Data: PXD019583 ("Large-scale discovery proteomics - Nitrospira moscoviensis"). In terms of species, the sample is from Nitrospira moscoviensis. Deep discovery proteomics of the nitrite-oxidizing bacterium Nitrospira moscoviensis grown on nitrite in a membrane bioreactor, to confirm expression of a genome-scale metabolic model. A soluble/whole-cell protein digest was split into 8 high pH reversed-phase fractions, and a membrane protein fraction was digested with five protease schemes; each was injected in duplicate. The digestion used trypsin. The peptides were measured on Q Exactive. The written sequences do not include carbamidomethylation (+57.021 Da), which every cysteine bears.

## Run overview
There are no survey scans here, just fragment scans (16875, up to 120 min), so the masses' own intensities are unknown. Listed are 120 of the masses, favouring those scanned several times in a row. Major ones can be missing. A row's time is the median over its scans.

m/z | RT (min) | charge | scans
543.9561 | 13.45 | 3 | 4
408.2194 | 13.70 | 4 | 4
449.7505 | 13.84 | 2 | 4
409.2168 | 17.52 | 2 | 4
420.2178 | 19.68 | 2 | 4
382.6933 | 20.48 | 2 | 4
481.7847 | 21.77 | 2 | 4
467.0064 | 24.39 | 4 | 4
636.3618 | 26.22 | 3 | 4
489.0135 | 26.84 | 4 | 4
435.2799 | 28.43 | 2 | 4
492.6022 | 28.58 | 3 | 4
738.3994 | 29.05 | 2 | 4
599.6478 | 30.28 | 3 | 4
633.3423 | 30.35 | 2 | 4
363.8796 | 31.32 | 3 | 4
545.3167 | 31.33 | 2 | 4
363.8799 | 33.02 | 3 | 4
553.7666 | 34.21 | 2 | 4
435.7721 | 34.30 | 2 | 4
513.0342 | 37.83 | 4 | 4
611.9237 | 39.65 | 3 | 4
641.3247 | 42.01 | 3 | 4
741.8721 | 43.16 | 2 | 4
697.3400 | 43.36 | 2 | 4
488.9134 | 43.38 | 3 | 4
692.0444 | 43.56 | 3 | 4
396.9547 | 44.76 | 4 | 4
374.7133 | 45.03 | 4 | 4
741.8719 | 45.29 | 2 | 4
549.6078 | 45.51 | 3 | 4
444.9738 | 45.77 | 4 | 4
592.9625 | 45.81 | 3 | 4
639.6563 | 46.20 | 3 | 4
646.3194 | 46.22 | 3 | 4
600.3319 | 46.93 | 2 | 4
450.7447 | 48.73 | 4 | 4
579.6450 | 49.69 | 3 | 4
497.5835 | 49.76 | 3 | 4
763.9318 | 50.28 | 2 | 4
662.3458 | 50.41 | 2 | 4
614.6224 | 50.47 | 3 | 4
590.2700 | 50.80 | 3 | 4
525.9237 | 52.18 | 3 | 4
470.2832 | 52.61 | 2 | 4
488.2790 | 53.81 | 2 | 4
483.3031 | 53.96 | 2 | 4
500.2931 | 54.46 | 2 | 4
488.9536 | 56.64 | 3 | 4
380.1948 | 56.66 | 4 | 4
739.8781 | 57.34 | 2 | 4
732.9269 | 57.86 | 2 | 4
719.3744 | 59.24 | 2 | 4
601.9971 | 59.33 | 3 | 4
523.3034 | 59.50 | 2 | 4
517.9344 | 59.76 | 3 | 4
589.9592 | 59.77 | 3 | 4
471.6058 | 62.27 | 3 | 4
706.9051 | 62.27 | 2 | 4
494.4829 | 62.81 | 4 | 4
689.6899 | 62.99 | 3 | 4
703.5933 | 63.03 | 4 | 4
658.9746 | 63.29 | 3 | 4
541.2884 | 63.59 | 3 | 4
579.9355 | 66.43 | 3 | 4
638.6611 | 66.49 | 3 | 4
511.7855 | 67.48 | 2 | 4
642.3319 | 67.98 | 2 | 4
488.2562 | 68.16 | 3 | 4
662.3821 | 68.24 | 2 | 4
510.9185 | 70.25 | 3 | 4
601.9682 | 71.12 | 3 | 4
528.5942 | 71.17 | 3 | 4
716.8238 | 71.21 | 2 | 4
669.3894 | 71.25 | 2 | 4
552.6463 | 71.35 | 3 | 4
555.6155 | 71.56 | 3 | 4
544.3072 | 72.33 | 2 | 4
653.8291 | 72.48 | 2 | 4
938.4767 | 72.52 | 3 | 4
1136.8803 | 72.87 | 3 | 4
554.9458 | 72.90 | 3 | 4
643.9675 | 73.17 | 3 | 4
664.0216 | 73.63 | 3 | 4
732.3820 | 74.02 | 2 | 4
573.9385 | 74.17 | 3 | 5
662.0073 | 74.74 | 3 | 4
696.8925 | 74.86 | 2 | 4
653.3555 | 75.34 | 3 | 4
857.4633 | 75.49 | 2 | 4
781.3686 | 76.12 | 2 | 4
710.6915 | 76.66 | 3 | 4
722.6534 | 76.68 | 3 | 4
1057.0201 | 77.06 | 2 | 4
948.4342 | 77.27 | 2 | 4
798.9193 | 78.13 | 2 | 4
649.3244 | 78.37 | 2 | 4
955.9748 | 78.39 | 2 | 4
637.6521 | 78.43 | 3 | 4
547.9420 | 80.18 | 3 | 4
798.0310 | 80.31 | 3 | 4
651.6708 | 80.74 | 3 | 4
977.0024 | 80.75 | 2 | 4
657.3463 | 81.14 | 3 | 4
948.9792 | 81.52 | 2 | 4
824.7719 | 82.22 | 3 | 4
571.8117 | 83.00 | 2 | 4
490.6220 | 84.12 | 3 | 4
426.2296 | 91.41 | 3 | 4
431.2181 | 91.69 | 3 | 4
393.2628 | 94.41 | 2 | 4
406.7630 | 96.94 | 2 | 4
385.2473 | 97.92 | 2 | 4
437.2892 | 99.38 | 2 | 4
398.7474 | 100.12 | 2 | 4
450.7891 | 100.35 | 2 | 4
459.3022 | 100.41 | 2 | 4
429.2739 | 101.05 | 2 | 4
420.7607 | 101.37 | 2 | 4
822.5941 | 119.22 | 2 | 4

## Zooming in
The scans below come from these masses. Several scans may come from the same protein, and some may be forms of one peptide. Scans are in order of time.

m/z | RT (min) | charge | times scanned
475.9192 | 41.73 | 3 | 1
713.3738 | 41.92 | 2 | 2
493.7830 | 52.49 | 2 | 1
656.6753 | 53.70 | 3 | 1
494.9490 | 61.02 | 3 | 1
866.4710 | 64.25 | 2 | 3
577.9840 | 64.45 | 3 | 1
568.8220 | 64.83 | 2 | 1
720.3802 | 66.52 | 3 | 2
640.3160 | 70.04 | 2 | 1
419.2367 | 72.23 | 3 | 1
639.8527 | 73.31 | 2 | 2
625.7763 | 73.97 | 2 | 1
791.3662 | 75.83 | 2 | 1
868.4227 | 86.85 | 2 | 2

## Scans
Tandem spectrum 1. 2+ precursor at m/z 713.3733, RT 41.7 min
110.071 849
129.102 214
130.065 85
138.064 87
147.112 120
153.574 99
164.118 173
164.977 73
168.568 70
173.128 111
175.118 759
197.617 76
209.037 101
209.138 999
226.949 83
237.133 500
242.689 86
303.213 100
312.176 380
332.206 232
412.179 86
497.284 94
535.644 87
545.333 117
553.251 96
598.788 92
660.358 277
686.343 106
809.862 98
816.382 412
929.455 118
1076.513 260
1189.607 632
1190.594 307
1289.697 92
Best match: HVLFIPANETER (confidence 0.90)
Protein: Putative Glycosyl transferase, family 39 (NITMOv2_4436, A0A0K2GIN5)
Fragment annotation: 175.118 [y1], 816.382 [y7], 929.455 [y8], 1076.513 [y9], 1189.607 [y10], 237.133 [b2], 497.284 [b4], 332.206 [b3-H2O], 209.138 [a2], 412.179 [internal-PANE], 110.071 [imm. H]

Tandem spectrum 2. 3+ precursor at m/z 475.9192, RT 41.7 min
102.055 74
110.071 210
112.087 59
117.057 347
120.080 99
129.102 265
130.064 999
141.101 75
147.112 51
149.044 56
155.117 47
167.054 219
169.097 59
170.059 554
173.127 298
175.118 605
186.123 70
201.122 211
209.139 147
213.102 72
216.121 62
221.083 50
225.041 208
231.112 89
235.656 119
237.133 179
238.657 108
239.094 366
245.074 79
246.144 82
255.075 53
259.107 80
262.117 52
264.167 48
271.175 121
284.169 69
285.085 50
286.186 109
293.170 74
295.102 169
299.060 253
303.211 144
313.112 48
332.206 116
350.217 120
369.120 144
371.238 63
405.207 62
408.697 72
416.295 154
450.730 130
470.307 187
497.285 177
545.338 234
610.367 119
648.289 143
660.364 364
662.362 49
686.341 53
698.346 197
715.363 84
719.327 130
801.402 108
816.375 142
Same neutral mass as scan 1, in a different charge state and at about the same time. The peaks in common include scan 1's b2, b4, y1 and y7.
Best match: HVLFIPANETER (confidence 0.99)
Protein: Putative Glycosyl transferase, family 39 (NITMOv2_4436, A0A0K2GIN5)
Fragment annotation: 175.118 [y1], 405.207 [y3], 648.289 [y5], 719.327 [y6], 816.375 [y7], 408.697 [y7 2+], 237.133 [b2], 350.217 [b3], 497.285 [b4], 610.367 [b5], 332.206 [b3-H2O], 209.139 [a2], 102.055 [imm. E], 110.071 [imm. H], 112.087 [imm. R-NH3], 120.080 [imm. F]

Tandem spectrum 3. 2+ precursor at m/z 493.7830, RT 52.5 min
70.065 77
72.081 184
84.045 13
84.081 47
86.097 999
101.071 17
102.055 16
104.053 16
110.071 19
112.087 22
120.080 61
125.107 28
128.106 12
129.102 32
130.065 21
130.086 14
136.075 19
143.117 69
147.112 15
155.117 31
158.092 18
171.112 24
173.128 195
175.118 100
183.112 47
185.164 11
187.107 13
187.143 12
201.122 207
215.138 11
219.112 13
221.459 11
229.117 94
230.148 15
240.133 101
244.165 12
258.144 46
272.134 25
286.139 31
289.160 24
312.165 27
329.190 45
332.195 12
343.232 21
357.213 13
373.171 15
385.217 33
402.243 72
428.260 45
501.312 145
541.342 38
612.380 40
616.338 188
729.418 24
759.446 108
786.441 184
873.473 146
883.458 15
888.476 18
Best match: LSGLDVLNR (confidence 0.99)
Protein: Transcriptional regulatory protein ZraR (zraR, A0A0K2GGP2)
Fragment annotation: 175.118 [y1], 289.160 [y2], 402.243 [y3], 501.312 [y4], 616.338 [y5], 729.418 [y6], 786.441 [y7], 873.473 [y8], 201.122 [b2], 258.144 [b3], 158.092 [y1-NH3], 272.134 [y2-NH3], 385.217 [y3-NH3], 183.112 [b2-H2O], 240.133 [b3-H2O], 173.128 [a2], 230.148 [a3], 143.117 [internal-GL-CO], 171.112 [internal-GL], 229.117 [internal-LD], 286.139 [internal-GLD], 373.171 [internal-SGLD], 72.081 [imm. V], 86.097 [imm. L/I], 112.087 [imm. R-NH3]

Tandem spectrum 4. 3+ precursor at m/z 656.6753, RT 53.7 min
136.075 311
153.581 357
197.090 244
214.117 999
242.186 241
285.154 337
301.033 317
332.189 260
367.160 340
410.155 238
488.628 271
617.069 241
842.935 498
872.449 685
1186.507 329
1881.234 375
Best match: VNAPGPN[Deamidated]GFLKPTDNIGQK (confidence 0.60); or something unlisted (confidence 0.40)
Protein: DUF4331 domain-containing protein (NITMOv2_0564, A0A0K2G7U3), if the peptide is right
Fragment annotation: 332.189 [y3], 872.449 [y8], 214.117 [b2], 285.154 [b3], 197.090 [b2-NH3], 242.186 [internal-LK], 367.160 [internal-PGPN[Deamidated]]

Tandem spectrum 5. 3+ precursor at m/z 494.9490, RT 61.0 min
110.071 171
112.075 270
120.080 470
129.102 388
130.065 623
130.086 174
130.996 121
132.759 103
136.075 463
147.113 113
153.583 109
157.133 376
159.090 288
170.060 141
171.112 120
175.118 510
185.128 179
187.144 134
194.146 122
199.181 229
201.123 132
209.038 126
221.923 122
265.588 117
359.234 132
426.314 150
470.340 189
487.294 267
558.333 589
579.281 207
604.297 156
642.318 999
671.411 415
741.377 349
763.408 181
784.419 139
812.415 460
Best match: ARADLDVALAQIAR (confidence 0.99)
Protein: Putative RND efflux system, membrane fusion protein (NITMOv2_0021, A0A0K2G6B4)
Fragment annotation: 175.118 [y1], 359.234 [y3], 487.294 [y4], 558.333 [y5], 671.411 [y6], 642.318 [b6], 741.377 [b7], 812.415 [b8], 784.419 [a8]

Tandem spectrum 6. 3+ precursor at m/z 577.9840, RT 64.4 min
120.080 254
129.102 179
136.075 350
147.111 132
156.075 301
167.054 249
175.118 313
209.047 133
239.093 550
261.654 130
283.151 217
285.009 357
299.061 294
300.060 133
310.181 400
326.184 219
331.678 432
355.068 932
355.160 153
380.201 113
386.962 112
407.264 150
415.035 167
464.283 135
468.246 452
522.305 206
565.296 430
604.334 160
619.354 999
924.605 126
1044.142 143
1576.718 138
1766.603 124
Best match: IPEGAPPPPSAVPPVLGH (confidence 0.90)
Protein: Putative Glycosyl transferase, family 39 (NITMOv2_4436, A0A0K2GIN5)
Fragment annotation: 156.075 [y1], 326.184 [y3], 522.305 [y5], 261.654 [y5 2+], 619.354 [y6], 310.181 [y6 2+], 468.246 [b5], 565.296 [b6], 355.160 [internal-PEGA], 407.264 [internal-PPVL], 464.283 [internal-PPVLG]

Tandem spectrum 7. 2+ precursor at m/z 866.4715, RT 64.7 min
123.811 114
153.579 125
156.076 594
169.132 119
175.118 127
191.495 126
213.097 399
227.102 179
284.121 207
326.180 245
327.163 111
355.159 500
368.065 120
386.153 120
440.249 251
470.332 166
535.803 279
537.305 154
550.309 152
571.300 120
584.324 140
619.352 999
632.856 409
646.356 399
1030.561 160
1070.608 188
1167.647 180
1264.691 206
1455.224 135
The same neutral mass as scan 6, at another charge and at about the same time. The peaks in common include scan 6's y1, y3 and y6.
Best match: IPEGAPPPPSAVPPVLGH (confidence 0.90)
Protein: Putative Glycosyl transferase, family 39 (NITMOv2_4436, A0A0K2GIN5)
Fragment annotation: 156.076 [y1], 213.097 [y2], 326.180 [y3], 619.352 [y6], 1070.608 [y11], 535.803 [y11 2+], 1167.647 [y12], 584.324 [y12 2+], 1264.691 [y13], 632.856 [y13 2+], 227.102 [internal-PE], 284.121 [internal-PEG], 355.159 [internal-PEGA]

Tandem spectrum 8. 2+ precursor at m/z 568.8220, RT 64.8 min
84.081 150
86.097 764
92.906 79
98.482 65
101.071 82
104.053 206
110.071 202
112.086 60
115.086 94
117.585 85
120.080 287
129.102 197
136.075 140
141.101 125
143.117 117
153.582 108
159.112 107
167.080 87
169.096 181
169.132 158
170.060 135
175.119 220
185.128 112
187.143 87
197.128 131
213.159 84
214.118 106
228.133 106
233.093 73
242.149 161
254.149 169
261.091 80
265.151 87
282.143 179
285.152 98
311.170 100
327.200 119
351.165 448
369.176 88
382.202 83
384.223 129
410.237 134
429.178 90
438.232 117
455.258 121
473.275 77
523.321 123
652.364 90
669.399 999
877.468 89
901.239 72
Best match: [Gln->pyro-Glu]-QAVSVPVNALR (confidence 0.99)
Protein: Putative RND efflux system, membrane fusion protein (NITMOv2_0021, A0A0K2G6B4)
Fragment annotation: 175.119 [y1], 473.275 [y4], 669.399 [y6], 282.143 [b3], 369.176 [b4], 652.364 [y6-NH3], 351.165 [b4-H2O], 254.149 [a3], 285.152 [internal-VNA], 311.170 [internal-PVN], 410.237 [internal-VPVN], 86.097 [imm. L/I], 101.071 [imm. Q], 112.086 [imm. R-NH3]

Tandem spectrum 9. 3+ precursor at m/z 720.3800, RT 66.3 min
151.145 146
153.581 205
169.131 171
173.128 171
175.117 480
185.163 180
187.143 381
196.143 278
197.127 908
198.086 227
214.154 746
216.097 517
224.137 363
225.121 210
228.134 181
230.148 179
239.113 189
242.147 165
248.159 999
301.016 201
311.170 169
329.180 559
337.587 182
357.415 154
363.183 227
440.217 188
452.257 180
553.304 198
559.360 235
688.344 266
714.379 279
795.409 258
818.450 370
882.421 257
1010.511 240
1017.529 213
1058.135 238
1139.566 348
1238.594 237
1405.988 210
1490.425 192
Best match: QLSQILTHVEKLDQYDTK (confidence 0.99)
Protein: Aspartyl/glutamyl-tRNA(Asn/Gln) amidotransferase subunit C (gatC, A0A0K2GFV1)
Fragment annotation: 248.159 [y2], 363.183 [y3], 882.421 [y7], 1010.511 [y8], 688.344 [y11 2+], 795.409 [y13 2+], 242.147 [b2], 329.180 [b3], 230.148 [y2-H2O], 224.137 [b2-H2O], 225.121 [b2-NH3], 311.170 [b3-H2O], 440.217 [b4-NH3], 452.257 [b8-H2O 2+], 214.154 [a2], 714.379 [precursor-H2O 3+], 198.086 [internal-SQ-H2O], 216.097 [internal-SQ], 239.113 [internal-TH]

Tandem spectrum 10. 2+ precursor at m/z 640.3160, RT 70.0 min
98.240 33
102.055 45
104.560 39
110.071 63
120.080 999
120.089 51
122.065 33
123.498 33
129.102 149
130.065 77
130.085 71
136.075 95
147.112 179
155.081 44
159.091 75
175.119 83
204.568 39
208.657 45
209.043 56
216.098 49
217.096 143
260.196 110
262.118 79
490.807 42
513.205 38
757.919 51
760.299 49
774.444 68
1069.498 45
Best match: FNDEWNTILK (confidence 0.90)
Protein: Ferredoxin (NITMOv2_0694, A0A0K2G870)
Fragment annotation: 147.112 [y1], 260.196 [y2], 774.444 [y6], 262.118 [b2], 129.102 [y1-H2O], 130.085 [y1-NH3], 216.098 [internal-NT], 102.055 [imm. E], 120.080 [imm. F], 159.091 [imm. W]

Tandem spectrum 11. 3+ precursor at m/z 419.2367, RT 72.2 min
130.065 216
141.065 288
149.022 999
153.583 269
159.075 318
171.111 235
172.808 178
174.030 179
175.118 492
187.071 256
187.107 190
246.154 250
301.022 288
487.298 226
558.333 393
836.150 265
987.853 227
Against scan 5, this peptide measures about 227.14 Da lighter. Shared peaks include that scan's y1, y4 and y5.
Best match: ADLDVALAQIAR (confidence 0.90)
Protein: Putative RND efflux system, membrane fusion protein (NITMOv2_0021, A0A0K2G6B4)
Fragment annotation: 175.118 [y1], 246.154 [y2], 487.298 [y4], 558.333 [y5], 187.071 [b2], 159.075 [a2]

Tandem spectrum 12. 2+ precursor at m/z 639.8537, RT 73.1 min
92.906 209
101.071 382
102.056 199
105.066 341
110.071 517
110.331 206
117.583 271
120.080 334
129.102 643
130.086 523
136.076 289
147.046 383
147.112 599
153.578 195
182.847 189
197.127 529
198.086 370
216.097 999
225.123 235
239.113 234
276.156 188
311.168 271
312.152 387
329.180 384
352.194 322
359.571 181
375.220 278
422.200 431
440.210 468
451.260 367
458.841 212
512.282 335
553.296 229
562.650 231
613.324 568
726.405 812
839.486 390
Best match: [Gln->pyro-Glu]-QLSQILTHVEK (confidence 0.99)
Protein: Aspartyl/glutamyl-tRNA(Asn/Gln) amidotransferase subunit C (gatC, A0A0K2GFV1)
Fragment annotation: 147.112 [y1], 276.156 [y2], 375.220 [y3], 512.282 [y4], 613.324 [y5], 726.405 [y6], 839.486 [y7], 225.123 [b2], 312.152 [b3], 440.210 [b4], 553.296 [b5], 129.102 [y1-H2O], 130.086 [y1-NH3], 422.200 [b4-H2O], 197.127 [a2], 198.086 [internal-SQ-H2O], 216.097 [internal-SQ], 239.113 [internal-TH], 311.168 [internal-LSQ-H2O], 329.180 [internal-LSQ], 352.194 [internal-LTH], 451.260 [internal-LTHV], 101.071 [imm. Q], 102.056 [imm. E], 110.071 [imm. H]

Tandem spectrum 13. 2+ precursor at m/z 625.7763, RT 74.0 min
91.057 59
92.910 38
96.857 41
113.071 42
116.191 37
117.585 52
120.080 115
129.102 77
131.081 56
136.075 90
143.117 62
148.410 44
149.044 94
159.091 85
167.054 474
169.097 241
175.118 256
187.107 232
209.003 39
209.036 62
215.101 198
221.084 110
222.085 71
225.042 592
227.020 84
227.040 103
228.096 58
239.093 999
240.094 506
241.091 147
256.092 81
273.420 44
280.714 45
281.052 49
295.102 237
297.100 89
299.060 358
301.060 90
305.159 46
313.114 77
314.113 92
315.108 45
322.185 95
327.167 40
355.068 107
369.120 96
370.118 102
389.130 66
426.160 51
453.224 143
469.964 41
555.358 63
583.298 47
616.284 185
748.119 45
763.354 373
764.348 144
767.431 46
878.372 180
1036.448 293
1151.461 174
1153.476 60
Best match: VDGTDFYMFR (confidence 0.99)
Protein: DUF4331 domain-containing protein (NITMOv2_0564, A0A0K2G7U3)
Fragment annotation: 175.118 [y1], 322.185 [y2], 453.224 [y3], 616.284 [y4], 763.354 [y5], 878.372 [y6], 1036.448 [y8], 215.101 [b2], 305.159 [y2-NH3], 187.107 [a2], 389.130 [internal-DGTD], 426.160 [internal-DFY], 120.080 [imm. F], 136.075 [imm. Y]

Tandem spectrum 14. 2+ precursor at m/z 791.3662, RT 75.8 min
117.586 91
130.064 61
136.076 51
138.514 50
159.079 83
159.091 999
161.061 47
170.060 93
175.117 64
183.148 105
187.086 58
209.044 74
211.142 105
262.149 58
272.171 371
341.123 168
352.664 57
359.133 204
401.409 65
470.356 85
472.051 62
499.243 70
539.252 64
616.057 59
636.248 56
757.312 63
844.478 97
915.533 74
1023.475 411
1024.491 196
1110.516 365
Best match: GDWISPTFNYEPR (confidence 0.90)
Protein: Putative Glycosyl transferase, family 39 (NITMOv2_4436, A0A0K2GIN5)
Fragment annotation: 175.117 [y1], 272.171 [y2], 1110.516 [y9], 359.133 [b3], 341.123 [b3-H2O], 136.076 [imm. Y], 159.091 [imm. W]

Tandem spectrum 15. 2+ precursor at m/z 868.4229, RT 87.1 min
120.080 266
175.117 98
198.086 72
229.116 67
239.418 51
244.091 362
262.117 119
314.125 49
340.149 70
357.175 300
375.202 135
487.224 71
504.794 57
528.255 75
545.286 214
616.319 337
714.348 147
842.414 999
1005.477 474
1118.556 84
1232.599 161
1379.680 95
Best match: QDLFNLYPEAPLCR (confidence 0.99)
Protein: Ferredoxin (NITMOv2_0694, A0A0K2G870)
Fragment annotation: 175.117 [y1], 545.286 [y4], 616.319 [y5], 842.414 [y7], 1005.477 [y8], 1118.556 [y9], 1232.599 [y10], 1379.680 [y11], 244.091 [b2], 357.175 [b3], 528.255 [y4-NH3], 340.149 [b3-NH3], 714.348 [b6-NH3], 229.116 [internal-DL], 262.117 [internal-FN], 375.202 [internal-LFN], 120.080 [imm. F]

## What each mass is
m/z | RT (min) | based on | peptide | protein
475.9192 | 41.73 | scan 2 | HVLFIPANETER | Putative Glycosyl transferase, family 39 (A0A0K2GIN5)
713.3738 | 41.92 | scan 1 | HVLFIPANETER | Putative Glycosyl transferase, family 39 (A0A0K2GIN5)
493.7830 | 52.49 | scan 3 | LSGLDVLNR | zraR
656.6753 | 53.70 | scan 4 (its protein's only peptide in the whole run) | VNAPGPN[Deamidated]GFLKPTDNIGQK (uncertain) | DUF4331 domain-containing protein (A0A0K2G7U3), if the peptide is right (rests on one peptide)
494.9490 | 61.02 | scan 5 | ARADLDVALAQIAR | Putative RND efflux system, membrane fusion protein (A0A0K2G6B4)
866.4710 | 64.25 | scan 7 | IPEGAPPPPSAVPPVLGH | Putative Glycosyl transferase, family 39 (A0A0K2GIN5)
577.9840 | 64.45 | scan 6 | IPEGAPPPPSAVPPVLGH | Putative Glycosyl transferase, family 39 (A0A0K2GIN5)
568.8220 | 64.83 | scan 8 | [Gln->pyro-Glu]-QAVSVPVNALR | Putative RND efflux system, membrane fusion protein (A0A0K2G6B4)
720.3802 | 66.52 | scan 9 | QLSQILTHVEKLDQYDTK | gatC
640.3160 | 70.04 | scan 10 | FNDEWNTILK | Ferredoxin (A0A0K2G870)
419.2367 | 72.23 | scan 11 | ADLDVALAQIAR | Putative RND efflux system, membrane fusion protein (A0A0K2G6B4)
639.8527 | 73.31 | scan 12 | [Gln->pyro-Glu]-QLSQILTHVEK | gatC
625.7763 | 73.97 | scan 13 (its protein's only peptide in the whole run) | VDGTDFYMFR | DUF4331 domain-containing protein (A0A0K2G7U3) (rests on one peptide)
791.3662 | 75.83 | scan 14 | GDWISPTFNYEPR | Putative Glycosyl transferase, family 39 (A0A0K2GIN5)
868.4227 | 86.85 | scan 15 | QDLFNLYPEAPLCR | Ferredoxin (A0A0K2G870)

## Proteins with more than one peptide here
- Scans 1, 2, 6, 7 and 14: 3 peptides of Putative Glycosyl transferase, family 39 (NITMOv2_4436, A0A0K2GIN5). These scans cover residues 49-61, 498-509 and 559-576 of its 576 residues.
- Scans 5, 8 and 11: 3 peptides of Putative RND efflux system, membrane fusion protein (NITMOv2_0021, A0A0K2G6B4). These scans cover residues 147-160 and 284-294 of its 375 residues.
- Scans 9 and 12: 2 peptides of Aspartyl/glutamyl-tRNA(Asn/Gln) amidotransferase subunit C (gatC, A0A0K2GFV1). These scans cover residues 30-47 of its 95 residues.
- Scans 10 and 15: 2 peptides of Ferredoxin (NITMOv2_0694, A0A0K2G870). These scans cover residues 114-127 and 214-223 of its 237 residues.